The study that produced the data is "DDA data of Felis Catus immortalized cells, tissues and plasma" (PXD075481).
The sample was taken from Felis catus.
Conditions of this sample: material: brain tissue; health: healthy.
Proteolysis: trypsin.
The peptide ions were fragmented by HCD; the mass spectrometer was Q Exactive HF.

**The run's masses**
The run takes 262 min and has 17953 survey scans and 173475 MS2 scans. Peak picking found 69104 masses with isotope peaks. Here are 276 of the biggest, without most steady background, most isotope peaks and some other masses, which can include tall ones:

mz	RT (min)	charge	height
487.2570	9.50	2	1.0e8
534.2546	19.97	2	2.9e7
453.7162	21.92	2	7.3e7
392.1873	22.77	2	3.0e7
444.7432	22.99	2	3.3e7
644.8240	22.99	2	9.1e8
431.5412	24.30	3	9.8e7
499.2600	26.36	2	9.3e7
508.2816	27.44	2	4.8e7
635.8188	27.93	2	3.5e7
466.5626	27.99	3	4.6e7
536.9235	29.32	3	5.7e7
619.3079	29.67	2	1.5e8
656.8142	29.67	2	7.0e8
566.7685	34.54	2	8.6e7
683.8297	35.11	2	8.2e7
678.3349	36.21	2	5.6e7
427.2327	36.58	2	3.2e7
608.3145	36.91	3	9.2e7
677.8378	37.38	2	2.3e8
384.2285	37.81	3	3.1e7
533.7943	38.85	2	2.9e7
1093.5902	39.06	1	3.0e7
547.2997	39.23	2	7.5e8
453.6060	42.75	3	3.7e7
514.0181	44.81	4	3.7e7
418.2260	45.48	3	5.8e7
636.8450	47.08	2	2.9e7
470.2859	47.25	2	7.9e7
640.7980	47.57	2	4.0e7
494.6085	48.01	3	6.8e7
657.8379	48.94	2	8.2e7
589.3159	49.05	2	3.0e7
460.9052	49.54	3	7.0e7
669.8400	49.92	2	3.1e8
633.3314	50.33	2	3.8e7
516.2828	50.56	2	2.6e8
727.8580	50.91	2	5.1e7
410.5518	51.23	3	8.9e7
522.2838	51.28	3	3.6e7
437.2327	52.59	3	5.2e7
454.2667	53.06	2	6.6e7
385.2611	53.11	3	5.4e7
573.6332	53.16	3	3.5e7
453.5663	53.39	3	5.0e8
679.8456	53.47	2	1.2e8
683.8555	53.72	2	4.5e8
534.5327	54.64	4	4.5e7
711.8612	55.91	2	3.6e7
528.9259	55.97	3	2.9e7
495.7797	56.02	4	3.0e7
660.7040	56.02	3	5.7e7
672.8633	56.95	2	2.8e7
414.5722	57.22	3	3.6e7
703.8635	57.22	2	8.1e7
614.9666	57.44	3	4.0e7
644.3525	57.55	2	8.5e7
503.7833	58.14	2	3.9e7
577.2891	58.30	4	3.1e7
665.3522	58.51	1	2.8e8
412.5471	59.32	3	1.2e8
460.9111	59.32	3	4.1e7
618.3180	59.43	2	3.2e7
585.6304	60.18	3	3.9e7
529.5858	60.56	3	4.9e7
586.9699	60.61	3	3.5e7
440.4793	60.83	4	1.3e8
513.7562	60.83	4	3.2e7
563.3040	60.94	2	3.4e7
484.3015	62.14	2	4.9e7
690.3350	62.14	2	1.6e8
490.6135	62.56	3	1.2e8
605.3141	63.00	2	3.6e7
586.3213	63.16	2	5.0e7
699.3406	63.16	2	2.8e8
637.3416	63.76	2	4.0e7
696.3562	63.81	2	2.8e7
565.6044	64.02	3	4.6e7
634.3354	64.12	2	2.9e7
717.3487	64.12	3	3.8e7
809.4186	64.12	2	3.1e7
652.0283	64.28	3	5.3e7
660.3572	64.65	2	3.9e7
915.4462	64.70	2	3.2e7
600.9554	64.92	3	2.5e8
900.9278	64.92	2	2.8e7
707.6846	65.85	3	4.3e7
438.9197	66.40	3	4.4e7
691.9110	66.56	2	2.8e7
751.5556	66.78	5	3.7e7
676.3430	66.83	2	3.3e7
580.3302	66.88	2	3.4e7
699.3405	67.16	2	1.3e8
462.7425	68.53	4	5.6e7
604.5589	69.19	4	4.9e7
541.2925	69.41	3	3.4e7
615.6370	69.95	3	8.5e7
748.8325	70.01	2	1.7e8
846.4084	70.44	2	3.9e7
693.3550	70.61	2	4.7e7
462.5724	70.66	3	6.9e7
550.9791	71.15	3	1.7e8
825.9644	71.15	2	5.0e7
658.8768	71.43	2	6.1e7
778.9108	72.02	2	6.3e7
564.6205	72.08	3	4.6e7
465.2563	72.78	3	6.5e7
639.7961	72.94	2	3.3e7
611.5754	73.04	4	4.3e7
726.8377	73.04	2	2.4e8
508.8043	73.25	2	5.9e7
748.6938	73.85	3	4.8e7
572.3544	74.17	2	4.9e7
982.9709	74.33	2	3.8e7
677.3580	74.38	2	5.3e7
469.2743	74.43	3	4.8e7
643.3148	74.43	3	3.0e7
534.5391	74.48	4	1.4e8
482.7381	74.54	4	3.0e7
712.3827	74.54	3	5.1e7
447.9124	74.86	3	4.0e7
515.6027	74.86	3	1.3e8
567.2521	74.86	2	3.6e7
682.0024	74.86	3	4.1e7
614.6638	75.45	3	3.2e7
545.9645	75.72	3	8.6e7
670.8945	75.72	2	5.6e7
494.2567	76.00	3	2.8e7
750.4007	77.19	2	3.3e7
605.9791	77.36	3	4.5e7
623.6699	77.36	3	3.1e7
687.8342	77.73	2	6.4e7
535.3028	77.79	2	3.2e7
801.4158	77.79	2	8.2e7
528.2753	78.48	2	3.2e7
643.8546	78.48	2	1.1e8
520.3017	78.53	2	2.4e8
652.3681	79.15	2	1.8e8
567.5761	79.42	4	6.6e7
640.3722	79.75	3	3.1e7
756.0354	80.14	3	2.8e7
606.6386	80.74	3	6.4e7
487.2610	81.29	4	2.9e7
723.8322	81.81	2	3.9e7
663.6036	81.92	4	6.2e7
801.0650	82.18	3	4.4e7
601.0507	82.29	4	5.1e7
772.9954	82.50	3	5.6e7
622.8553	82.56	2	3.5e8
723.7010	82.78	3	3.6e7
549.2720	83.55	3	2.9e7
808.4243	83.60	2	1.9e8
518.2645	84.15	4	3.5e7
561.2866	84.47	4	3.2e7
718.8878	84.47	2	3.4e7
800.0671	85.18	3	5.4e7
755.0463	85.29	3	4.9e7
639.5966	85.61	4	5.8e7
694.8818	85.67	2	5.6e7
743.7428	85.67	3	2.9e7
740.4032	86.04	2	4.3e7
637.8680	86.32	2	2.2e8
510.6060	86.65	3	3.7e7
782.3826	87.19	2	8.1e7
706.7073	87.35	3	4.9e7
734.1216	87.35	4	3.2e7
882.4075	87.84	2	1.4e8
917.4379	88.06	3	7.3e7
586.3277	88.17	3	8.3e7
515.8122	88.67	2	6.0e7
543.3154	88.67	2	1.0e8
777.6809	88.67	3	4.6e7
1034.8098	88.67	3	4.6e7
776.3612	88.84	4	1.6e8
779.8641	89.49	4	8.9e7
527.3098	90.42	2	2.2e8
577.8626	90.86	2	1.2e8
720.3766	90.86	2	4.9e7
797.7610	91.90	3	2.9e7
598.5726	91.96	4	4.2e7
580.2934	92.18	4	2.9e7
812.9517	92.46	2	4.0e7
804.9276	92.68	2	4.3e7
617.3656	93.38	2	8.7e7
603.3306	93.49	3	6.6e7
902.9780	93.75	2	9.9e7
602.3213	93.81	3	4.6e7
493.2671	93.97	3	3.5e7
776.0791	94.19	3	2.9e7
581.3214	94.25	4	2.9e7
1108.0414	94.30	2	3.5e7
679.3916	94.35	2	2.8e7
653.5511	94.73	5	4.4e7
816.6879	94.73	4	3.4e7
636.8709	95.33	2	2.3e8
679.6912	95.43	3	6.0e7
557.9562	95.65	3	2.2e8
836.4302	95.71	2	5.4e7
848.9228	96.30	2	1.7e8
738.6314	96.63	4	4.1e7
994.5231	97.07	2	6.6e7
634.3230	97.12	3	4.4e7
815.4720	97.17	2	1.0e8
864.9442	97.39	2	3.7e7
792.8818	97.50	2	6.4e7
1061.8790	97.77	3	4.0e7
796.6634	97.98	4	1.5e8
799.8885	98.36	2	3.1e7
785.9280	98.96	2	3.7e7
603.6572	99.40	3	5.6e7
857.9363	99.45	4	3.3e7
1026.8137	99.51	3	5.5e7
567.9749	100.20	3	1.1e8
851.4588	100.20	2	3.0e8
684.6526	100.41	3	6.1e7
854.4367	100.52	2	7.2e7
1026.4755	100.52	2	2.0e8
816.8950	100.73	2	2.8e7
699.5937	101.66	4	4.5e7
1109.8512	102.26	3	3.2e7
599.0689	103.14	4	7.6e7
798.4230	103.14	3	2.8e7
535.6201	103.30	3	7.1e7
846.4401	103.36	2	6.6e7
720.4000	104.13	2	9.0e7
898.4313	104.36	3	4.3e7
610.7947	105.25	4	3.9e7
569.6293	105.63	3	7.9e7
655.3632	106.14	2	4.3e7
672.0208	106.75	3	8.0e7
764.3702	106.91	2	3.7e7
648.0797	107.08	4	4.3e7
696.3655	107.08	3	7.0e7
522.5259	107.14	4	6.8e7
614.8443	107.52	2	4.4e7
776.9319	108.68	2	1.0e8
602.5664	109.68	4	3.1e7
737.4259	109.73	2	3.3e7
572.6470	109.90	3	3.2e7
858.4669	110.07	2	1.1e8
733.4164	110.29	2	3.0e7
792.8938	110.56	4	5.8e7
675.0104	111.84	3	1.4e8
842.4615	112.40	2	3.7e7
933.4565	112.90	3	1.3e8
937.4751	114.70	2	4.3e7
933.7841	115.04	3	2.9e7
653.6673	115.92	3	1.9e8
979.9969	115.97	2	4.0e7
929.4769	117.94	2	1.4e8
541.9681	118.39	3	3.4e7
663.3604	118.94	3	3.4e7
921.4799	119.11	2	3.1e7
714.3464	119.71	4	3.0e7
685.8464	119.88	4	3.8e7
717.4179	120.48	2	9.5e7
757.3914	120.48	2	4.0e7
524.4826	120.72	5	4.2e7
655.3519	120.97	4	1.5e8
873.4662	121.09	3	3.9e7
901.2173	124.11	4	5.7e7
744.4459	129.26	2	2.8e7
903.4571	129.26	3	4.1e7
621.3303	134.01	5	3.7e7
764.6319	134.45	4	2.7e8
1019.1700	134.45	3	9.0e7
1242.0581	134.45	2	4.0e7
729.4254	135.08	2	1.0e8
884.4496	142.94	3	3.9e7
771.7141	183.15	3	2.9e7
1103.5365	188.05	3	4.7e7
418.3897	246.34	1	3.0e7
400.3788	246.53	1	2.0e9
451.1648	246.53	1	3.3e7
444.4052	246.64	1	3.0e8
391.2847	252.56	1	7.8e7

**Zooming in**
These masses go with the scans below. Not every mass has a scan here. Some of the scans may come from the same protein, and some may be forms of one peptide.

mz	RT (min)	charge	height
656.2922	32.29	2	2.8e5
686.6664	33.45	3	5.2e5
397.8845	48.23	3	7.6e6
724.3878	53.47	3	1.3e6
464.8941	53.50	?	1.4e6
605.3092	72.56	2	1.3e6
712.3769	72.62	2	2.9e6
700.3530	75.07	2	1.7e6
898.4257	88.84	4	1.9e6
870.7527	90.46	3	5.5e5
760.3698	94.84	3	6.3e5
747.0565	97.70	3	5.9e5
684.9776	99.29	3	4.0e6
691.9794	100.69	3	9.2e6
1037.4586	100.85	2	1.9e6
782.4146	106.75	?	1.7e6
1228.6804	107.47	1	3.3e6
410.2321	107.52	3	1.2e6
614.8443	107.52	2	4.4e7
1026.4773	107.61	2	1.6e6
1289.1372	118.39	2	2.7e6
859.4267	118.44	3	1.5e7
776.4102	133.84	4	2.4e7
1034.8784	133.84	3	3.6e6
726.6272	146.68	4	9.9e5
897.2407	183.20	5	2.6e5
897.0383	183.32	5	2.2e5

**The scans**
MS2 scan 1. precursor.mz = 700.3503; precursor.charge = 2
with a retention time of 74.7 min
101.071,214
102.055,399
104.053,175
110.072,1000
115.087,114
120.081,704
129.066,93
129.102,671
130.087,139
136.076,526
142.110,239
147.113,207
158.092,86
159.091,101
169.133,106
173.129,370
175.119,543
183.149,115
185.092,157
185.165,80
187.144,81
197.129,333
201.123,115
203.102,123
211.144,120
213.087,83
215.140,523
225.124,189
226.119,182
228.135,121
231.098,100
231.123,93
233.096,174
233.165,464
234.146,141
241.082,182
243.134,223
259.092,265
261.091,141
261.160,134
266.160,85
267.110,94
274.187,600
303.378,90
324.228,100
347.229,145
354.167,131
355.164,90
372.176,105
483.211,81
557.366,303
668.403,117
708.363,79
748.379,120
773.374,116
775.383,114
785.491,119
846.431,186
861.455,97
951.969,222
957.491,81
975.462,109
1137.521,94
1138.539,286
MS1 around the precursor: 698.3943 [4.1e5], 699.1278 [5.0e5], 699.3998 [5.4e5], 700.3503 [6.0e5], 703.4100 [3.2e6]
Fragment assignments:
147.113  y1 +K
347.229  y3 +SL
748.379  y7
861.455  y8 +L
261.091  b2 +EM
129.102  y1-H2O
130.087  y1-NH3
102.055  a1
233.096  a2
101.071  Q immonium
104.053  M immonium
120.081  F immonium
Rank 1: EMMFLEQSGSLK
Confidence: moderate

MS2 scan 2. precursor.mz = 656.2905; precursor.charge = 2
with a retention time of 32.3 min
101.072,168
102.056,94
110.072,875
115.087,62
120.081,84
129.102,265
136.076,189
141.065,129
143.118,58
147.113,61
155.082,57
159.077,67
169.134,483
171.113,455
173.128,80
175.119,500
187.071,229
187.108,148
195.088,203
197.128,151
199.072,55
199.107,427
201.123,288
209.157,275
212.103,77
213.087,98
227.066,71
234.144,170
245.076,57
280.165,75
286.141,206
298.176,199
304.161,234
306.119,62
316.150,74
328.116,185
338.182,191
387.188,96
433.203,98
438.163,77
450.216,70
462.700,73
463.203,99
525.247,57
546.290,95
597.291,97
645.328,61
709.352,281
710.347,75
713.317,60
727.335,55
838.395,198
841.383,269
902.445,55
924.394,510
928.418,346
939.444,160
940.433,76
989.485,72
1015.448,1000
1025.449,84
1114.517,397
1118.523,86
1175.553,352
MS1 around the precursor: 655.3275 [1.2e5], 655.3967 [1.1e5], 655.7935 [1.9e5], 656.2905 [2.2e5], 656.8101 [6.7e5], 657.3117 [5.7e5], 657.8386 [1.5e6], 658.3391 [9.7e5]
Fragment assignments:
175.119  y1 +R
304.161  y2 +E
433.203  y3 +E
546.290  y4 +L
709.352  y5 +Y
838.395  y6 +E
939.444  y7 +T
245.076  b2 +ED
525.247  y8-H2O^2
227.066  b2-H2O
102.056  a1
101.072  Q immonium
136.076  Y immonium
Rank 1: EDQTEYLEER
Confidence: very strong

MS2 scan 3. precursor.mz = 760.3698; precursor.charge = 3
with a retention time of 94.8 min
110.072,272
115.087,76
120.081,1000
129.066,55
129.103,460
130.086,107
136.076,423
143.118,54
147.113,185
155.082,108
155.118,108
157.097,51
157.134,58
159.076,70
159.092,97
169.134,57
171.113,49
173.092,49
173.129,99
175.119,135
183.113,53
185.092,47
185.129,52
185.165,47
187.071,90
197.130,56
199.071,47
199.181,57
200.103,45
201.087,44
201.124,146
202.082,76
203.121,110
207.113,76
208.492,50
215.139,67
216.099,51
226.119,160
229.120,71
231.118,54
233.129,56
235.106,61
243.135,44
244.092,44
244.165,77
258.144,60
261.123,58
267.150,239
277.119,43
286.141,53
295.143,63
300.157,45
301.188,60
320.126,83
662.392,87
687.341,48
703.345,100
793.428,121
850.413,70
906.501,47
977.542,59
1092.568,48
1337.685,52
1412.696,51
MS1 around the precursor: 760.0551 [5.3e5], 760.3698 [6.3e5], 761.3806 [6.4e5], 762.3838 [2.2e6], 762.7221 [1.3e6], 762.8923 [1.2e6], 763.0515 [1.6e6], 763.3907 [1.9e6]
Fragment assignments:
147.113  y1 +K
662.392  y6
793.428  y7 +M
906.501  y8 +I
977.542  y9 +A
1092.568  y10 +D
1337.685  y13 +SSA
295.143  b2 +FF
129.103  y1-H2O
130.086  y1-NH3
267.150  a2
286.141  GDL internal
300.157  DAI internal
320.126  FGD internal
120.081  F immonium
Rank 1: FFQSFGDLSSADAIMSNSKVK
Confidence: strong

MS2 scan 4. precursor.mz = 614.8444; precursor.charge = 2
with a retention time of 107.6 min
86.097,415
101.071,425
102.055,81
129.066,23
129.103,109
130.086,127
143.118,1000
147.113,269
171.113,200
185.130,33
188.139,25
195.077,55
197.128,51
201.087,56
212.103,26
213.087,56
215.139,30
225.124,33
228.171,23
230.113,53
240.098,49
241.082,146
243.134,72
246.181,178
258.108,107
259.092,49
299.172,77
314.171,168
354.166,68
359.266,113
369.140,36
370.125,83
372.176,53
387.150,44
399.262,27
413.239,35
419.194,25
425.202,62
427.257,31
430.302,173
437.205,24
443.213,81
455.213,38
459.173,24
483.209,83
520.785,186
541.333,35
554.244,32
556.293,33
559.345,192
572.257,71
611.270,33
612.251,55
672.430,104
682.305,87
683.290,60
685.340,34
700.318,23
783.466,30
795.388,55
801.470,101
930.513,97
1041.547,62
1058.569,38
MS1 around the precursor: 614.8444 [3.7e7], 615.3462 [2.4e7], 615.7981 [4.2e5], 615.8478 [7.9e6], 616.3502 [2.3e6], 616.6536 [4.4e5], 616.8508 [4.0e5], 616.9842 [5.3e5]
Fragment assignments:
147.113  y1 +K
246.181  y2 +V
359.266  y3 +L
430.302  y4 +A
559.345  y5 +E
672.430  y6 +I
801.470  y7 +E
930.513  y8 +E
1058.569  y9 +Q
171.113  b2 +GI
299.172  b3 +Q
129.103  y1-H2O
130.086  y1-NH3
228.171  y2-H2O
541.333  y5-H2O
783.466  y7-H2O
1041.547  y9-NH3
520.785  y9-H2O^2
143.118  a2
185.130  AL internal
201.087  EA internal
215.139  EI-CO internal
225.124  EI-H2O internal
230.113  QE-CO internal
240.098  QE-H2O internal
241.082  EE-H2O internal
243.134  EI internal
258.108  QE internal
259.092  EE internal
314.171  IEA internal
354.166  EEI-H2O internal
369.140  QEE-H2O internal
372.176  EEI internal
387.150  QEE internal
413.239  EALV internal
427.257  IEAL internal
443.213  EIEA internal
86.097  L/I immonium
101.071  Q immonium
102.055  E immonium
Rank 1: GIQEEIEALVK
Confidence: very strong

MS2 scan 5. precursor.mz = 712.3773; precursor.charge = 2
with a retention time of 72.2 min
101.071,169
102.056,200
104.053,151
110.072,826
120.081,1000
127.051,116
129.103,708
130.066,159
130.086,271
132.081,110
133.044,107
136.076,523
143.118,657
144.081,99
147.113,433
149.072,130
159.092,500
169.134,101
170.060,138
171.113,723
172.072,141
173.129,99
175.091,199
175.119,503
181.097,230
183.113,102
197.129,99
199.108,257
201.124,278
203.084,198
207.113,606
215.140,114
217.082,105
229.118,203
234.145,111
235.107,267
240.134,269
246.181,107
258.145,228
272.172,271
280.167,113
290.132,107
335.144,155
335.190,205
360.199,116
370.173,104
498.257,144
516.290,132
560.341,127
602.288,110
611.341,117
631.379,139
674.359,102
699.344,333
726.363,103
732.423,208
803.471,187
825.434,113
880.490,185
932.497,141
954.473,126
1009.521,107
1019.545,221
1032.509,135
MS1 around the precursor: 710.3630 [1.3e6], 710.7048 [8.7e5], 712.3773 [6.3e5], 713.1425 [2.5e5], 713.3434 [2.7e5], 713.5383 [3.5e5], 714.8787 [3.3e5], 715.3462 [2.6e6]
Fragment assignments:
147.113  y1 +K
246.181  y2 +V
560.341  y5 +SNL
631.379  y6 +A
732.423  y7 +T
932.497  y9 +EA
1019.545  y10 +S
171.113  b2 +GL
258.145  b3 +S
129.103  y1-H2O
130.086  y1-NH3
240.134  b3-H2O
143.118  a2
102.056  E immonium
120.081  F immonium
Rank 1: GLSFSEATASNLVK
Confidence: very strong

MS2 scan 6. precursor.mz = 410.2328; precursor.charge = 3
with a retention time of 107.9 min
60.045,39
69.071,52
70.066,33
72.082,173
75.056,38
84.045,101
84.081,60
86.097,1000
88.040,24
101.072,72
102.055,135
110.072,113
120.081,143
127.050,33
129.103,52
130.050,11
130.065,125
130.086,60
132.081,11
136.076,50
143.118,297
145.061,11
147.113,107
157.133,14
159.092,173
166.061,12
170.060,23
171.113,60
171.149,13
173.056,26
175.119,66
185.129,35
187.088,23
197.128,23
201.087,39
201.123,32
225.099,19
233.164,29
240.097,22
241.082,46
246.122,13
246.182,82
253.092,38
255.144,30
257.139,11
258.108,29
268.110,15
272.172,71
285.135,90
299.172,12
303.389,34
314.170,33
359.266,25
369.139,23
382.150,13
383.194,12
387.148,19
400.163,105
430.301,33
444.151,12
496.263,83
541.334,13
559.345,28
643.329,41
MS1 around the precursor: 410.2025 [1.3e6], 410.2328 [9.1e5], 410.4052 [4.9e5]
Same neutral mass as scan 4, at another charge and at about the same time. The peaks in common include scan 4's b2, b3, y1, y2, y3, y4 and y5.
Fragment assignments:
147.113  y1 +K
246.182  y2 +V
359.266  y3 +L
430.301  y4 +A
559.345  y5 +E
171.113  b2 +GI
299.172  b3 +Q
129.103  y1-H2O
130.086  y1-NH3
541.334  y5-H2O
143.118  a2
157.133  AL-CO internal
185.129  AL internal
201.087  EA internal
240.097  QE-H2O internal
258.108  QE internal
314.170  IEA internal
72.082  V immonium
84.045  E-H2O immonium
84.081  K-NH3 immonium
86.097  L/I immonium
101.072  Q immonium
102.055  E immonium
Rank 1: GIQEEIEALVK
Confidence: very strong

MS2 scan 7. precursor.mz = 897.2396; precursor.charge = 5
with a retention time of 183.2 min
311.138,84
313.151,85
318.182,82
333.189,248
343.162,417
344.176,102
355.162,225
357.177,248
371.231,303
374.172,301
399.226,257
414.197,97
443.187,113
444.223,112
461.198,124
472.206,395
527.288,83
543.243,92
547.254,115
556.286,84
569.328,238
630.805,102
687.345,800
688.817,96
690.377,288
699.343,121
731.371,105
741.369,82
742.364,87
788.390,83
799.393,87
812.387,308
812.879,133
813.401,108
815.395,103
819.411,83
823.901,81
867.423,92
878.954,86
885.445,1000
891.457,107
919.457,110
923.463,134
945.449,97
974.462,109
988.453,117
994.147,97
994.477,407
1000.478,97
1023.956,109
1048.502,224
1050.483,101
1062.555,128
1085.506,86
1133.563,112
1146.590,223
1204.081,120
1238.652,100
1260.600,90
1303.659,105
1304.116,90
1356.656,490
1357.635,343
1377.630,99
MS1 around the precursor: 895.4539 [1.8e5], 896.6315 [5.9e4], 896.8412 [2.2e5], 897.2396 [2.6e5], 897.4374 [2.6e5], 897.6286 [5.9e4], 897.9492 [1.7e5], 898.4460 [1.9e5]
Fragment assignments:
333.189  y2 +WK
687.345  y5 +PEQ
344.176  y5^2
788.390  y6 +T
885.445  y7 +P
1000.478  y8 +D
1356.656  y12
1023.956  y18^2
399.226  b4
527.288  b5 +Q
731.371  b7 +GF
444.223  y3-NH3
867.423  y7-H2O
371.231  a4
313.151  NPT internal
318.182  GFL internal
343.162  LND internal
355.162  PEQ internal
357.177  DLQ internal
374.172  PEF internal
414.197  DLQG internal
472.206  NDLE internal
Rank 1: GLDLQGFLNDLENAPEFSIFVLHAC(+57.02)AHNPTGTDPTPEQWK isolated at M+3
Confidence: weak
Close rivals: GLDLQGFLNDLENAPEFSIFVLHAC(+57.02)AHN(+0.98)PTGTDPTPEQWK isolated at M+2 - very weak; GLDLQGFLN(+0.98)DLENAPEFSIFVLHAC(+57.02)AHNPTGTDPTPEQWK isolated at M+2 - very weak; GLDLQGFLNDLEN(+0.98)APEFSIFVLHAC(+57.02)AHNPTGTDPTPEQWK isolated at M+2 - very weak
Deamidation and a 13C precursor both add about 1 Da.

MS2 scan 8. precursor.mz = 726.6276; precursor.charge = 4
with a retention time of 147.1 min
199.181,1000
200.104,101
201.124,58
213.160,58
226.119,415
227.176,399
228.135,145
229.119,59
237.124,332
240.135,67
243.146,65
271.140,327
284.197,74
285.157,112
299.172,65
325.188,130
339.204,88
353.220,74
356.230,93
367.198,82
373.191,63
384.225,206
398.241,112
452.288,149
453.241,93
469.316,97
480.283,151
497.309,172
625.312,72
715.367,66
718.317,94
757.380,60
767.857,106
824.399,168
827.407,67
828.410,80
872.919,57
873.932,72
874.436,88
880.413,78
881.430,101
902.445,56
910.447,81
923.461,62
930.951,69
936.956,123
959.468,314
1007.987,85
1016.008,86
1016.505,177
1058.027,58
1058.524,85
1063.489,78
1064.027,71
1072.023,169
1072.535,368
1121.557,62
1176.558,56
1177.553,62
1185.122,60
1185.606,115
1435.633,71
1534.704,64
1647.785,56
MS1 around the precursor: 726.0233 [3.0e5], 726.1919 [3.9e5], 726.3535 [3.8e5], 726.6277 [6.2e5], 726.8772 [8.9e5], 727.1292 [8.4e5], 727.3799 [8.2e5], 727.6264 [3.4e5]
Fragment assignments:
237.124  y2 +AF
874.436  y8
227.176  b2 +LL
284.197  b3 +G
398.241  b4 +N
497.309  b5 +V
715.367  b19^3
959.468  y17-H2O^2
480.283  b5-NH3
1064.027  b19-NH3^2
199.181  a2
469.316  a5
271.140  GNV internal
285.157  LGN internal
299.172  VQA internal
325.188  PQV internal
373.191  LVC(+57.02) internal
384.225  LGNV internal
Rank 1: LLGNVLVC(+57.02)VLAHHFGHDFNPQVQAAF
Confidence: strong

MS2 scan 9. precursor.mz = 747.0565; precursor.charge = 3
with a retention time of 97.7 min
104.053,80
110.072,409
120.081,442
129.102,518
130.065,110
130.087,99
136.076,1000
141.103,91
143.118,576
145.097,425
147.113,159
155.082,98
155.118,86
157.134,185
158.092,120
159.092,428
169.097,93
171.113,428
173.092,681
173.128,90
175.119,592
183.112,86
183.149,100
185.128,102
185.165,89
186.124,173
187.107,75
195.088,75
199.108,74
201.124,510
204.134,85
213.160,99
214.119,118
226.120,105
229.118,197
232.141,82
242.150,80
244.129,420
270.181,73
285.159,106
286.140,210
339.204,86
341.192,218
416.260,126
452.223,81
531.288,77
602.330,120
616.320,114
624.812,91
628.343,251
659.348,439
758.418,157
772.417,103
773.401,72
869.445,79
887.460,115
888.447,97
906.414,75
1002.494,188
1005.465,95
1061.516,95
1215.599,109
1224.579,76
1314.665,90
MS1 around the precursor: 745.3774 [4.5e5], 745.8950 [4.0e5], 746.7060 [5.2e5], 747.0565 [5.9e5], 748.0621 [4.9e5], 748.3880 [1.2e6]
Fragment assignments:
175.119  y1 +R
232.141  y2 +G
416.260  y4 +AL
602.330  y6 +GE
659.348  y7 +G
758.418  y8 +V
887.460  y9 +E
1002.494  y10 +D
1215.599  y12 +NV
1314.665  y13 +V
171.113  b2 +GL
270.181  b3 +V
158.092  y1-NH3
869.445  y9-H2O
143.118  a2
214.119  VGG internal
242.150  ALG internal
286.140  EVG internal
159.092  W immonium
Rank 1: GLVNGLWGKVNVDEVGGEALGR
Confidence: very strong

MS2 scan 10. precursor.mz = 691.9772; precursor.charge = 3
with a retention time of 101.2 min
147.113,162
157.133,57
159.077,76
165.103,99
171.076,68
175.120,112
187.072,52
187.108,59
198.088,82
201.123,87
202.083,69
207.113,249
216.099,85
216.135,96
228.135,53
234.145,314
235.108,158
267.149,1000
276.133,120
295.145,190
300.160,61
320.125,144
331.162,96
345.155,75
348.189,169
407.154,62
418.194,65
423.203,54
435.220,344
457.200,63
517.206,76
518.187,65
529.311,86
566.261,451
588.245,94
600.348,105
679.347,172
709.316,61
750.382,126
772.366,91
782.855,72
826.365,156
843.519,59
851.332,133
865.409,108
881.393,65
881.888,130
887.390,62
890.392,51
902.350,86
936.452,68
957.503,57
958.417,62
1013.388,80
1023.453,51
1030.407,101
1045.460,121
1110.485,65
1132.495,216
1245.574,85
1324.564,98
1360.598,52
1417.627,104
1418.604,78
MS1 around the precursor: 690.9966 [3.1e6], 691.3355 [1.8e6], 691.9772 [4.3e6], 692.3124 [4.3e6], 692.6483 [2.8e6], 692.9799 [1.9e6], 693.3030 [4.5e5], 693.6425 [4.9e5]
Against scan 3, the neutral mass is about 205.18 Da lighter. Shared peaks include that scan's b2 and y1. Shifted by that mass: scan 3's y10 to 887.390 (y8 here), y13 to 1132.495 (y11 here).
Fragment assignments:
147.113  y1 +K
234.145  y2 +S
348.189  y3 +N
435.220  y4 +S
566.261  y5 +M
679.347  y6 +I
750.382  y7 +A
887.390  y8 +D(+21.98)
1045.460  y10 +SA
1132.495  y11 +S
1245.574  y12 +L
1360.598  y13 +D
1417.627  y14 +G
709.316  y14^2
782.855  y15^2 +F
826.365  y16^2 +S
890.392  y17^2 +Q
295.145  b2 +FF
423.203  b3 +Q
216.135  y2-H2O
331.162  y3-NH3
418.194  y4-NH3
881.393  y17-H2O^2
881.888  y17-NH3^2
267.149  a2
159.077  SA internal
198.088  QS-H2O internal
201.123  LS internal
202.083  SN internal
207.113  SF-CO internal
216.099  QS internal
235.108  SF internal
276.133  FQ internal
320.125  FGD internal
407.154  SFGD internal
Rank 1: FFQSFGDLSSADAIMSNSK plus a sodium ion in place of a proton (+21.982 Da), site not determined
Confidence: strong

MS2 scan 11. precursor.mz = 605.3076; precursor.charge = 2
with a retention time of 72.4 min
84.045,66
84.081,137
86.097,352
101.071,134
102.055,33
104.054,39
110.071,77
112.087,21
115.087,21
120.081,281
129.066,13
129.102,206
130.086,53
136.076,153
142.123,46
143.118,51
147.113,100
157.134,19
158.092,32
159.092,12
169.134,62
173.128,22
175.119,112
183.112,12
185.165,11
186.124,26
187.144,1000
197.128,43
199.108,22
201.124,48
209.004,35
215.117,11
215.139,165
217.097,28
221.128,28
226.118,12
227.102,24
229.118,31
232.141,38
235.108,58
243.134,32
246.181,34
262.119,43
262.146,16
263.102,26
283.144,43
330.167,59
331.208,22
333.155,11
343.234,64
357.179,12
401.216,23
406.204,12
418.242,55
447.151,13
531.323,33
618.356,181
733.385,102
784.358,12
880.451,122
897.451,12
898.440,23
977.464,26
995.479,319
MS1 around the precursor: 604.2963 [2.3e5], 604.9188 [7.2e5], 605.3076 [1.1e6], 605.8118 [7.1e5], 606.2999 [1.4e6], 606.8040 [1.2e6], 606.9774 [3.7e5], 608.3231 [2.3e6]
Fragment assignments:
175.119  y1 +R
232.141  y2 +G
331.208  y3 +V
418.242  y4 +S
531.323  y5 +L
618.356  y6 +S
733.385  y7 +D
880.451  y8 +F
995.479  y9 +D
215.139  b2 +TI
330.167  b3 +D
158.092  y1-NH3
401.216  y4-NH3
977.464  y9-H2O
197.128  b2-H2O
187.144  a2
173.128  SL-CO internal
183.112  SL-H2O internal
201.124  SL internal
229.118  ID internal
235.108  DF-CO internal
263.102  DF internal
86.097  L/I immonium
112.087  R-NH3 immonium
120.081  F immonium
Rank 1: TIDFDSLSVGR
Confidence: very strong

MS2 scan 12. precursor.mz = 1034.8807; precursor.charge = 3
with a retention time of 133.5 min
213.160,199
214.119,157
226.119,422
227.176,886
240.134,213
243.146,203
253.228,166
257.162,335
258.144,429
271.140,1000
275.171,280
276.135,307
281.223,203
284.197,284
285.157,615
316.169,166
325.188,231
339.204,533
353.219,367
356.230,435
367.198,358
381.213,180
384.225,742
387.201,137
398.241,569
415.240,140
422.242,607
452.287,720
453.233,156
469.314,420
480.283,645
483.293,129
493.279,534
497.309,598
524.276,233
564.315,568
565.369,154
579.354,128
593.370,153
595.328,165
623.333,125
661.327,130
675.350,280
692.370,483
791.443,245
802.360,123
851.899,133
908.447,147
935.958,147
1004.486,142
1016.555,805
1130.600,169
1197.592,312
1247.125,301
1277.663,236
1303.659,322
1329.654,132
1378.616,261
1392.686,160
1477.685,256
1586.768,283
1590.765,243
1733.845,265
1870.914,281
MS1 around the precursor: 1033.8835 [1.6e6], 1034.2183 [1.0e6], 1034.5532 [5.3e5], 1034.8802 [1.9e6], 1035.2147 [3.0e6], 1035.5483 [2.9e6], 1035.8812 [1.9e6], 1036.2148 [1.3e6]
Against scan 8, the neutral mass is about 199.14 Da heavier. Shared peaks include scan 8's b2, b3, b4 and b5.
Fragment assignments:
275.171  y2 +QK
422.242  y3 +F
493.279  y4 +A
564.315  y5 +A
692.370  y6 +Q
791.443  y7 +V
1016.555  y9 +PQ
1130.600  y10 +N
1277.663  y11 +F
1392.686  y12 +D
1586.768  y14 +GH
1733.845  y15 +F
1870.914  y16 +H
935.958  y16^2
1004.486  y17^2 +H
1197.592  y21^2
1247.125  y22^2 +V
1303.659  y23^2 +L
227.176  b2 +LL
284.197  b3 +G
398.241  b4 +N
497.309  b5 +V
257.162  y2-H2O
258.144  y2-NH3
675.350  y6-NH3
381.213  b4-NH3
480.283  b5-NH3
593.370  b6-NH3
469.314  a5
213.160  VL internal
214.119  NV internal
226.119  PQ internal
271.140  GNV internal
276.135  FQ internal
285.157  LGN internal
316.169  LVC internal
325.188  PQV internal
384.225  LGNV internal
415.240  VLVC internal
Rank 1: LLGNVLVCVLAHHFGHDFNPQVQAAFQK
Confidence: very strong

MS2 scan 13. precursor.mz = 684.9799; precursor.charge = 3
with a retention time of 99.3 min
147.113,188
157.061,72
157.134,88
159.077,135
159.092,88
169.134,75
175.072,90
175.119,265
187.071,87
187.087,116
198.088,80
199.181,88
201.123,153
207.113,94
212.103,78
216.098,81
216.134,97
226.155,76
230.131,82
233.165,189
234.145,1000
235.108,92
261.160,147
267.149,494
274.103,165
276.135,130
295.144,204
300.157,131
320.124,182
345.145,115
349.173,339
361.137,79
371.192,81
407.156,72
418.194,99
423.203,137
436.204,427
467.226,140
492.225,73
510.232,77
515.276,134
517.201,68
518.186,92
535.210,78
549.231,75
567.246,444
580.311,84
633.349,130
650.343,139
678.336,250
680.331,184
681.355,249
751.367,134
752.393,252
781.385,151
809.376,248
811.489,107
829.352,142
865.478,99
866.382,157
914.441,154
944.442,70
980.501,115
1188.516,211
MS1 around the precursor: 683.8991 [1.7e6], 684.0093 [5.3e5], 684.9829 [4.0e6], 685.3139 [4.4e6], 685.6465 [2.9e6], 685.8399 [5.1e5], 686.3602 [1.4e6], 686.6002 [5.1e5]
Against scan 10, the neutral mass is about 20.99 Da lighter. Recurring here: that scan's b2, b3, y1 and y2.
Fragment assignments:
147.113  y1 +K
234.145  y2 +S
349.173  y3 +N(+0.98)
436.204  y4 +S
567.246  y5 +M
680.331  y6 +I
751.367  y7 +A
295.144  b2 +FF
423.203  b3 +Q
510.232  b4 +S
829.352  b7 +FGD
216.134  y2-H2O
418.194  y4-H2O
549.231  y5-H2O
492.225  b4-H2O
267.149  a2
157.061  SS-H2O internal
159.077  SA internal
175.072  SS internal
187.071  AD internal
198.088  QS-H2O internal
201.123  LS internal
207.113  SF-CO internal
216.098  QS internal
235.108  SF internal
274.103  SAD internal
276.135  FQ internal
300.157  DAI internal
320.124  FGD internal
361.137  SSAD internal
371.192  ADAI internal
407.156  SFGD internal
Rank 1: FFQSFGDLSSADAIMSN(+0.98)SK
Confidence: very strong

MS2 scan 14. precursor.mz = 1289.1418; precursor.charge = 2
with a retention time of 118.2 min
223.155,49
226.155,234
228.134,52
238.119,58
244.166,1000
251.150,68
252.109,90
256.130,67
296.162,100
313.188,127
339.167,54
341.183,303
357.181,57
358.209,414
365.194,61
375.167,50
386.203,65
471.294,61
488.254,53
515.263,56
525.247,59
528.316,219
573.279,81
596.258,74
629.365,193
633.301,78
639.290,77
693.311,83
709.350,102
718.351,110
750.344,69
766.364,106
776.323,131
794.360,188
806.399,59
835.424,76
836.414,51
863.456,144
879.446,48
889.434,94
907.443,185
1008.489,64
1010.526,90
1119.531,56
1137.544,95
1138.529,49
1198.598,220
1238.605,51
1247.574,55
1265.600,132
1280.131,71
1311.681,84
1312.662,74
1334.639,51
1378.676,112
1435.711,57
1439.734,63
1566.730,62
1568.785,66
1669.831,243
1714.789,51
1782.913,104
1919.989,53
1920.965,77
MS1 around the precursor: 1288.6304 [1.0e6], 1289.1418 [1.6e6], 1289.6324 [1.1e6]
Fragment assignments:
244.166  y2 +PK
358.209  y3 +N
471.294  y4 +L
528.316  y5 +G
629.365  y6 +T
863.456  y8 +SF
1010.526  y9 +F
1198.598  y11 +GM
1311.681  y12 +I
1439.734  y13 +Q
1568.785  y14 +E
1669.831  y15 +T
835.424  y15^2
1782.913  y16 +I
1919.989  y17 +H
256.130  b3 +TPG
357.181  b4 +T
794.360  b7 +WNH
907.443  b8 +I
1008.489  b9 +T
1137.544  b10 +E
1265.600  b11 +Q
633.301  b11^2
1378.676  b12 +I
1435.711  b13 +G
718.351  b13^2
1566.730  b14 +M
226.155  y2-H2O
341.183  y3-NH3
238.119  b3-H2O
339.167  b4-H2O
525.247  b5-H2O
639.290  b6-H2O
889.434  b8-H2O
1119.531  b10-H2O
1247.574  b11-H2O
709.350  b13-H2O^2
228.134  a3
766.364  a7
879.446  a8
1280.131  precursor-NH3^2
223.155  HI-CO internal
251.150  HI internal
252.109  NH internal
365.194  NHI internal
386.203  TGLN internal
693.311  PGTWNH internal
Rank 1: TPGTWNHITEQIGMFSFTGLNPK isolated at M+1
Confidence: very strong

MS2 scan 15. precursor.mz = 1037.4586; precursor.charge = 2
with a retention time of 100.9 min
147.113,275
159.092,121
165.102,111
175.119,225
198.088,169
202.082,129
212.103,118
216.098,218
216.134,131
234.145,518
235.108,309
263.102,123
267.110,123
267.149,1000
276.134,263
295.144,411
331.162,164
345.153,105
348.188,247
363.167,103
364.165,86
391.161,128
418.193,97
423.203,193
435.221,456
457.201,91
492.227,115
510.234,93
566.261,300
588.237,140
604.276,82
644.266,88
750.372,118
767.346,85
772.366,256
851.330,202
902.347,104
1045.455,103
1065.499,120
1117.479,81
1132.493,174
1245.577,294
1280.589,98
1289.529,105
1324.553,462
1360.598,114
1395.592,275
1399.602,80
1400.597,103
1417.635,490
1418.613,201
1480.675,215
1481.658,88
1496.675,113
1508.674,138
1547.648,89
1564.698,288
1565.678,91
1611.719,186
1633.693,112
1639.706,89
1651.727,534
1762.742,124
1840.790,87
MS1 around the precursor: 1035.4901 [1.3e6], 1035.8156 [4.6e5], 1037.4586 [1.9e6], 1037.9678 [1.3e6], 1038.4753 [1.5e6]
The same neutral mass as scan 10, at another charge and at about the same time. Recurring here: that scan's y3, y4, y5, y10, y11, y12, y13 and y14.
Fragment assignments:
147.113  y1 +K
234.145  y2 +S
348.188  y3 +N
435.221  y4 +S
566.261  y5 +M
1045.455  y10
1132.493  y11 +S
1245.577  y12 +L
1360.598  y13 +D
1417.635  y14 +G
1564.698  y15 +F
1651.727  y16 +S
295.144  b2 +FF
423.203  b3 +Q
510.234  b4 +S
1324.553  b12
1395.592  b13 +A
1508.674  b14 +I
1639.706  b15 +M
1840.790  b17 +SN
216.134  y2-H2O
331.162  y3-NH3
418.193  y4-NH3
1399.602  y14-H2O
1400.597  y14-NH3
1762.742  y17-NH3
492.227  b4-H2O
267.149  a2
1480.675  a14
1611.719  a15
198.088  QS-H2O internal
202.082  SN internal
216.098  QS internal
235.108  SF internal
276.134  FQ internal
363.167  FQS internal
Rank 1: FFQSFGDLSSADAIMSNSK + a sodium ion in place of a proton (+21.982 Da) (site open)
Confidence: strong

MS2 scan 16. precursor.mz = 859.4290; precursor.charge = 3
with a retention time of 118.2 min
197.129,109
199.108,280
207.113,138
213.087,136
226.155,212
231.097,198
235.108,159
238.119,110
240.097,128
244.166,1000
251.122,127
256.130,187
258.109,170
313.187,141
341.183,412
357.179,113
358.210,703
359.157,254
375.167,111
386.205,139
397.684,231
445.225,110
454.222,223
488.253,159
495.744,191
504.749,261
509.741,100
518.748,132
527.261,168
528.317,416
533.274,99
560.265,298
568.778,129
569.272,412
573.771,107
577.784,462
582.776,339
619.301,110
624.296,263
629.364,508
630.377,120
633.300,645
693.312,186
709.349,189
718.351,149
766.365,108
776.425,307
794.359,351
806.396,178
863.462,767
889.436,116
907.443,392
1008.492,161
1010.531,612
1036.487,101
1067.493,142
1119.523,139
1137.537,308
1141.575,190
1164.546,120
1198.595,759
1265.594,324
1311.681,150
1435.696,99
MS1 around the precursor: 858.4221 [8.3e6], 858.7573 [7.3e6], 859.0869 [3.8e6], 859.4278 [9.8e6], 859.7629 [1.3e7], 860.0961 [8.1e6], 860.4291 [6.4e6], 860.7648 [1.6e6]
Fragment assignments:
244.166  y2 +PK
358.210  y3 +N
528.317  y5 +GL
629.364  y6 +T
776.425  y7 +F
863.462  y8 +S
1010.531  y9 +F
1141.575  y10 +M
1198.595  y11 +G
1311.681  y12 +I
199.108  b2 +TP
256.130  b3 +G
357.179  b4 +T
794.359  b7 +WNH
397.684  b7^2
907.443  b8 +I
454.222  b8^2
1008.492  b9 +T
504.749  b9^2
1137.537  b10 +E
569.272  b10^2
1265.594  b11 +Q
633.300  b11^2
1435.696  b13 +IG
718.351  b13^2
226.155  y2-H2O
341.183  y3-NH3
238.119  b3-H2O
889.436  b8-H2O
445.225  b8-H2O^2
495.744  b9-H2O^2
1119.523  b10-H2O
560.265  b10-H2O^2
624.296  b11-H2O^2
709.349  b13-H2O^2
766.365  a7
207.113  FS-CO internal
213.087  TE-H2O internal
231.097  TE internal
235.108  FS internal
240.097  EQ-H2O internal
258.109  EQ internal
359.157  TEQ internal
386.205  TGLN internal
693.312  PGTWNH internal
Rank 1: TPGTWNHITEQIGMFSFTGLNPK
Confidence: very strong

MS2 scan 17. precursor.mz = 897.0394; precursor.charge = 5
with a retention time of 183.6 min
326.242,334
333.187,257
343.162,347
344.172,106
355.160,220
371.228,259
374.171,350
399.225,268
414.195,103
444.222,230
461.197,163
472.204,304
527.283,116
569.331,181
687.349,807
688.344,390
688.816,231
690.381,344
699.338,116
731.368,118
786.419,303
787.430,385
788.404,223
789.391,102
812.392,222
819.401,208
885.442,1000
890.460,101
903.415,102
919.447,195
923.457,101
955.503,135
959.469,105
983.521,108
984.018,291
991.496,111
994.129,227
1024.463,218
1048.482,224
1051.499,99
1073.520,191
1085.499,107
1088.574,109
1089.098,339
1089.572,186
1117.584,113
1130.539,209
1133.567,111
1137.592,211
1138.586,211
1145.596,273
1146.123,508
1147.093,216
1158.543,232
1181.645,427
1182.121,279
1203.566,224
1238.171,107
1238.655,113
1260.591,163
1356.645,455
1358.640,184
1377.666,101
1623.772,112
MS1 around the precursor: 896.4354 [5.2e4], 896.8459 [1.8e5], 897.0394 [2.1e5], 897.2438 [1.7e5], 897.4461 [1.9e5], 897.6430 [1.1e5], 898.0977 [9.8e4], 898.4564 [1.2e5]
Fragment assignments:
333.187  y2 +WK
687.349  y5 +PEQ
344.172  y5^2
788.404  y6 +T
885.442  y7 +P
1158.543  y10 +GTD
1356.645  y12 +PT
1203.566  y21^2
399.225  b4
527.283  b5 +Q
731.368  b7 +GF
1073.520  b10 +LND
444.222  y3-NH3
371.228  a4
343.162  LND internal
355.160  PEQ internal
374.171  PEF internal
414.195  DLQG internal
472.204  NDLE internal
Rank 1: GLDLQGFLNDLENAPEFSIFVLHAC(+57.02)AHNPTGTDPTPEQWK isolated at M+2
Confidence: weak
Close rivals: GLDLQGFLNDLENAPEFSIFVLHAC(+57.02)AHN(+0.98)PTGTDPTPEQWK isolated at M+1 - very weak; GLDLQGFLNDLEN(+0.98)APEFSIFVLHAC(+57.02)AHNPTGTDPTPEQWK isolated at M+1 - very weak
Deamidation and a 13C precursor both add about 1 Da.

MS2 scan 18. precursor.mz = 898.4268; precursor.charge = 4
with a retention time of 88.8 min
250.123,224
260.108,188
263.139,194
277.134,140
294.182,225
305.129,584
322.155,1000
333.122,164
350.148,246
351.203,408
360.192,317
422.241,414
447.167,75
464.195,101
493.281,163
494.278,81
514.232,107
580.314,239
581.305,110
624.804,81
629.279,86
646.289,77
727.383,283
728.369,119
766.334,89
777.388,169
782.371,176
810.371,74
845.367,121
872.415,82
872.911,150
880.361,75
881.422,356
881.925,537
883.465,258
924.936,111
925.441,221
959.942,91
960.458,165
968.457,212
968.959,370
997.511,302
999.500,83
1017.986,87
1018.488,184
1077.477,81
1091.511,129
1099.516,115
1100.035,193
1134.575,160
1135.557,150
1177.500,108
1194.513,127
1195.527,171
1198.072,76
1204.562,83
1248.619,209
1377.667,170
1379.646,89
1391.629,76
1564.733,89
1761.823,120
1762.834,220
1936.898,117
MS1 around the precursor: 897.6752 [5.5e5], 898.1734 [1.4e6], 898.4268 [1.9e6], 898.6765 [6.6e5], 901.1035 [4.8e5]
Fragment assignments:
294.182  y2 +FK
351.203  y3 +G
422.241  y4 +A
493.281  y5 +A
580.314  y6 +S
727.383  y7 +F
883.465  y9 +GV
997.511  y10 +N
1134.575  y11 +H
1248.619  y12 +N
624.804  y12^2
1377.667  y13 +E
782.371  y14^2 +W
1761.823  y16 +PT
881.422  y16^2
924.936  y17^2 +S
968.457  y18^2 +S
1017.986  y19^2 +V
1099.516  y20^2 +Y
350.148  b2 +WY
464.195  b3 +N
1194.513  b10
646.289  b11^2 +P
872.415  y16-H2O^2
872.911  y16-NH3^2
959.942  y18-NH3^2
447.167  b3-NH3
1177.500  b10-NH3
322.155  a2
263.139  VY internal
360.192  PVY internal
514.232  PTWE internal
881.925  y16^2 isotope
925.441  y17^2 isotope
968.959  y18^2 isotope
1018.488  y19^2 isotope
1762.834  y16 isotope
Rank 1: WYNGTNNKDTPVYVSSPTWENHNGVFSAAGFK isolated at M+3
Confidence: strong

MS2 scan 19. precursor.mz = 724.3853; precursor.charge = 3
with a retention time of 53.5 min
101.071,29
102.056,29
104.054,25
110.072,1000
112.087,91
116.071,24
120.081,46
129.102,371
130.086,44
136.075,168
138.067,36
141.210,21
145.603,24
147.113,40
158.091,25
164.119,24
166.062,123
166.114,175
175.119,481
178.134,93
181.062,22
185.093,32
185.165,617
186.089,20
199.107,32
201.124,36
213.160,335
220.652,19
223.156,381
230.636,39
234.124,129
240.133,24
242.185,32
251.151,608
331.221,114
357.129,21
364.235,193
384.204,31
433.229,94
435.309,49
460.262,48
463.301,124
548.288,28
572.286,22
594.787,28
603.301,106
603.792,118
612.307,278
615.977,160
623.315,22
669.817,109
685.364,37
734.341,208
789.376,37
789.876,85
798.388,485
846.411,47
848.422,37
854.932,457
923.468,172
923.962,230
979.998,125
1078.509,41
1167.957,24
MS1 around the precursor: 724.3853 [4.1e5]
Fragment assignments:
175.119  y1 +R
331.221  y2 +R
166.114  y2^2
460.262  y3 +E
230.636  y3^2
433.229  y6^2 +YLE
612.307  y9^2 +QTE
669.817  y10^2 +D
734.341  y11^2 +E
798.388  y12^2 +K
854.932  y13^2 +L
923.468  y14^2 +H
615.977  y14^3
979.998  y15^2 +L
213.160  b2 +VI
463.301  b4 +LH
158.091  y1-NH3
572.286  y4-NH3
685.364  y5-NH3
848.422  y6-NH3
1078.509  y8-NH3
603.301  y9-H2O^2
603.792  y9-NH3^2
789.376  y12-H2O^2
789.876  y12-NH3^2
846.411  y13-NH3^2
185.165  a2
435.309  a4
223.156  LH-CO internal
242.185  LK internal
251.151  LH internal
364.235  ILH internal
101.071  Q immonium
102.056  E immonium
110.072  H immonium
112.087  R-NH3 immonium
136.075  Y immonium
923.962  y14^2 isotope
Rank 1: VILHLKEDQTEYLEERR
Confidence: very strong

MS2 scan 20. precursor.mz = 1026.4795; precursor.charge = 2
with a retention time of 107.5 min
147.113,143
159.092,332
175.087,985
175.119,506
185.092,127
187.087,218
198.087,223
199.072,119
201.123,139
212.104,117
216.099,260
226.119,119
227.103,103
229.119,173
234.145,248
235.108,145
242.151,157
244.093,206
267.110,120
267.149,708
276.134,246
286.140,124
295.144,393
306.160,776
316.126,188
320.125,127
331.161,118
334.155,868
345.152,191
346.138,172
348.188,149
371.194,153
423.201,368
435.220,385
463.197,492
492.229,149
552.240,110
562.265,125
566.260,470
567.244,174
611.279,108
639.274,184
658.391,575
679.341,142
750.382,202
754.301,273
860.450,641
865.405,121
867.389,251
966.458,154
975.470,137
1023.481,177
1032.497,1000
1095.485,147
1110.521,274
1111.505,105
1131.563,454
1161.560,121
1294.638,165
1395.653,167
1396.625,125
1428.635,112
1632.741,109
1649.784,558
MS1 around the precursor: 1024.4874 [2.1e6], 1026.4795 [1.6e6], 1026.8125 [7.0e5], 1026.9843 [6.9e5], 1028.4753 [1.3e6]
Compared with scan 13, the neutral mass is about 0.97 Da lighter. Shared peaks include scan 13's b2, b3, y1 and y2. Moved by the same mass: scan 13's y4 to 435.220, y5 to 566.260, y6 to 679.341, y7 to 750.382.
Fragment assignments:
147.113  y1 +K
234.145  y2 +S
348.188  y3 +N
435.220  y4 +S
566.260  y5 +M
679.341  y6 +I
750.382  y7 +A
865.405  y8 +D
1023.481  y10 +SA
1110.521  y11 +S
1395.653  y14 +GDL
295.144  b2 +FF
423.201  b3 +Q
331.161  y3-NH3
492.229  b4-H2O
267.149  a2
286.140  GDL internal
320.125  FGD internal
371.194  ADAI internal
Rank 1: FFQSFGDLSSADAIMSNSK
Confidence: very strong

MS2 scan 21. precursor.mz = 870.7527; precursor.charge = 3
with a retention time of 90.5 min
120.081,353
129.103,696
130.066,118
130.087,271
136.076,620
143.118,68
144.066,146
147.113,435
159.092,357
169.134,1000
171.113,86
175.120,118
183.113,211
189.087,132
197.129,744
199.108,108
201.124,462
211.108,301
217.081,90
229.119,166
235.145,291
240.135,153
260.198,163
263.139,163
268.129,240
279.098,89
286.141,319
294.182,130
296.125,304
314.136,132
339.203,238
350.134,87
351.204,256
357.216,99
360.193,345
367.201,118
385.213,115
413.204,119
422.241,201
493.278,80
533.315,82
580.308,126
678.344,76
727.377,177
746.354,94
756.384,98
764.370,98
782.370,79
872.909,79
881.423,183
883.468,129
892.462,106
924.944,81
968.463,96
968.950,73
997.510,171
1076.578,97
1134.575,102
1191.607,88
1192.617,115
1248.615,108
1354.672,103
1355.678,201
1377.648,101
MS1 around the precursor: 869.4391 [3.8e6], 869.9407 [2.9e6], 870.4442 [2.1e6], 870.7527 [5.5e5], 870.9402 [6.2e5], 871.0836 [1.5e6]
Fragment assignments:
147.113  y1 +K
294.182  y2 +F
351.204  y3 +G
422.241  y4 +A
493.278  y5 +A
580.308  y6 +S
727.377  y7 +F
883.468  y9 +GV
997.510  y10 +N
1134.575  y11 +H
1248.615  y12 +N
1377.648  y13 +E
782.370  y14^2 +W
881.423  y16^2 +PT
924.944  y17^2 +S
968.463  y18^2 +S
217.081  b2 +DT
314.136  b3 +P
413.204  b4 +V
129.103  y1-H2O
130.087  y1-NH3
872.909  y16-NH3^2
296.125  b3-H2O
189.087  a2
286.141  a3
169.134  PV-CO internal
171.113  TP-CO internal
197.129  PV internal
199.108  TP internal
235.145  VY-CO internal
263.139  VY internal
360.193  PVY internal
120.081  F immonium
136.076  Y immonium
159.092  W immonium
Rank 1: DTPVYVSSPTWENHNGVFSAAGFK
Confidence: very strong

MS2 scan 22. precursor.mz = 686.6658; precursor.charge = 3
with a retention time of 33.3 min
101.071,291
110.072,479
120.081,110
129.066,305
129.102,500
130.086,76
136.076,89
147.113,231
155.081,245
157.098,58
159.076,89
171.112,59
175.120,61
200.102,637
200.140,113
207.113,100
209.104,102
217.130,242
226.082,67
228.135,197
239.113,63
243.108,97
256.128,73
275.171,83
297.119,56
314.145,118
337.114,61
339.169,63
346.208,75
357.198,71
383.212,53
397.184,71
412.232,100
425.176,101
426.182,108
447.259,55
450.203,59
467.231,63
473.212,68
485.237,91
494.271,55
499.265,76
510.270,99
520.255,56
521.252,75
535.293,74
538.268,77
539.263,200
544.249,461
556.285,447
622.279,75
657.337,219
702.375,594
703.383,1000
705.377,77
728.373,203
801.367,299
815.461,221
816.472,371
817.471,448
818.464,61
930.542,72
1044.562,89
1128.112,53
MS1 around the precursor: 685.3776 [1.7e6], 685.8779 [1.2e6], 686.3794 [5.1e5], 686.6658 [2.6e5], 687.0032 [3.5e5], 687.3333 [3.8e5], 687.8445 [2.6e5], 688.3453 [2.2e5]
Fragment assignments:
147.113  y1 +K
275.171  y2 +Q
412.232  y3 +H
499.265  y4 +S
556.285  y5 +G
801.367  y7 +NM
473.212  b4
544.249  b5 +A
657.337  b6 +I
728.373  b7 +A
129.102  y1-H2O
130.086  y1-NH3
538.268  y5-H2O
539.263  y5-NH3
485.237  b10-H2O^2
207.113  a2
101.071  Q immonium
110.072  H immonium
120.081  F immonium
Rank 1: SFTHAIATTGGGGVNMGSHQK
Confidence: very strong
Probably mixed in: GAAQNIIPASTGAAK, charge 2, m/z 685.38; its peaks: b2 129.066, b3 200.102, y4 346.208, y5 447.259, y8 702.375, y9 815.461

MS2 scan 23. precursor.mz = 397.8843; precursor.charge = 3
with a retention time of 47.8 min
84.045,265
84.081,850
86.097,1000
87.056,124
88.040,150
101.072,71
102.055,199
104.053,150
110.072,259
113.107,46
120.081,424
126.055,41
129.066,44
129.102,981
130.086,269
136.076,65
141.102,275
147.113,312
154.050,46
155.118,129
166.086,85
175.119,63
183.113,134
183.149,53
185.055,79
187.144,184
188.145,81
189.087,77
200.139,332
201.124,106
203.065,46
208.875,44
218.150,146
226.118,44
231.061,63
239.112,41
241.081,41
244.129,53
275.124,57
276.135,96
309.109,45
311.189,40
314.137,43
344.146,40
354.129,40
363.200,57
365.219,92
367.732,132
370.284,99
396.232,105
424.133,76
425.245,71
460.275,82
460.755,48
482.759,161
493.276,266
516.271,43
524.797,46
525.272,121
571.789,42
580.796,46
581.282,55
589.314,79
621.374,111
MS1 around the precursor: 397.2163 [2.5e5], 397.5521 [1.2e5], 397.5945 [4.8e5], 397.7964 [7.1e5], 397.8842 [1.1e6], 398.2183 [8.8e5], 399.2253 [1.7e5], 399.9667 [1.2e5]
Fragment assignments:
147.113  y1 +K
218.150  y2 +A
365.219  y3 +F
183.113  y3^2
493.276  y5 +GA
621.374  y6 +K
311.189  y6^2
367.732  y7^2 +L
425.245  y8^2 +D
482.759  y9^2 +D
129.102  y1-H2O
130.086  y1-NH3
201.124  y2-NH3
87.056  a1
200.139  a2
276.135  GAF internal
344.146  IDD internal
84.081  K-NH3 immonium
86.097  L/I immonium
88.040  D immonium
120.081  F immonium
Rank 1: NIDDLKGAFAK
Confidence: very strong

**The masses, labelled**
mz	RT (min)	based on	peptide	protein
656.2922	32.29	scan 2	EDQTEYLEER	HSP90AB1
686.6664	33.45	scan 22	SFTHAIATTGGGGVNMGSHQK	ADD3
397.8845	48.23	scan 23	NIDDLKGAFAK	HBB (or a close relative)
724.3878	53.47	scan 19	VILHLKEDQTEYLEERR	HSP90AB1
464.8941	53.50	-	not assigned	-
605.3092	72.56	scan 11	TIDFDSLSVGR	DPYSL2
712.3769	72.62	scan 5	GLSFSEATASNLVK	ADD3
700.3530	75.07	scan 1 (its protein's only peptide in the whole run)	EMMFLEQSGSLK (uncertain)	CRYL1, if the peptide is right (rests on one peptide)
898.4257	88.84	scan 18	WYNGTNNKDTPVYVSSPTWENHNGVFSAAGFK isolated at M+3	GOT1
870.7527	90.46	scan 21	DTPVYVSSPTWENHNGVFSAAGFK	GOT1
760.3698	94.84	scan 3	FFQSFGDLSSADAIMSNSKVK	a variant or close relative of HBB
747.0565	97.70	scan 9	GLVNGLWGKVNVDEVGGEALGR	HBB (or a close relative)
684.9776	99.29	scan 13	FFQSFGDLSSADAIMSN(+0.98)SK	a variant or close relative of HBB
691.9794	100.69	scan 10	FFQSFGDLSSADAIMSNSK and a sodium ion in place of a proton (+21.982 Da), position not fixed by the fragments	a variant or close relative of HBB
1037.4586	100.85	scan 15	FFQSFGDLSSADAIMSNSK with a sodium ion in place of a proton (+21.982 Da); the site is not settled	a variant or close relative of HBB
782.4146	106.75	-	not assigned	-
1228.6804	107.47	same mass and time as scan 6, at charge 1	GIQEEIEALVK	DPYSL2
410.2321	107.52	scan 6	GIQEEIEALVK	DPYSL2
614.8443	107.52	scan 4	GIQEEIEALVK	DPYSL2
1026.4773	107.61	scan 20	FFQSFGDLSSADAIMSNSK	a variant or close relative of HBB
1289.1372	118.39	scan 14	TPGTWNHITEQIGMFSFTGLNPK isolated at M+1	GOT1
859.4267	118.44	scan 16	TPGTWNHITEQIGMFSFTGLNPK	GOT1
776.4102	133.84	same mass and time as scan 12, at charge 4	LLGNVLVCVLAHHFGHDFNPQVQAAFQK	HBB (or a close relative)
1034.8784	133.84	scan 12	LLGNVLVCVLAHHFGHDFNPQVQAAFQK	HBB (or a close relative)
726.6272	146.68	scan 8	LLGNVLVC(+57.02)VLAHHFGHDFNPQVQAAF	HBB (or a close relative)
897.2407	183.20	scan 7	GLDLQGFLNDLENAPEFSIFVLHAC(+57.02)AHNPTGTDPTPEQWK isolated at M+3 (uncertain)	GOT1
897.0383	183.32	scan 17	GLDLQGFLNDLENAPEFSIFVLHAC(+57.02)AHNPTGTDPTPEQWK isolated at M+2 (uncertain)	GOT1

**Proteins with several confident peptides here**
- Scans 2 and 19: 2 peptides of Histidine kinase/HSP90-like ATPase domain-containing protein (HSP90AB1, A0ABI7XV76). These scans cover residues 181-197 of its 708 residues.
- Scans 3, 8, 9, 10, 12, 13, 15, 20 and 23: 6 peptides of Hemoglobin subunit beta-A/B (HBB, P07412) or of its close relatives.
- Scans 4, 6 and 11: 2 peptides of Dihydropyrimidinase-related protein 2 (DPYSL2, A0ABI7XY36). These scans cover residues 49-59 and 252-262 of its 677 residues.
- Scans 5 and 22: 2 peptides of Class II aldolase/adducin N-terminal domain-containing protein (ADD3, A0ABI7W459). These scans cover residues 178-191 and 343-363 of its 706 residues.
- Scans 7, 14, 16, 17, 18 and 21: 4 peptides of Aspartate aminotransferase (GOT1, A0ABI7YEG4). These scans cover residues 123-154, 168-207 and 347-369 of its 413 residues.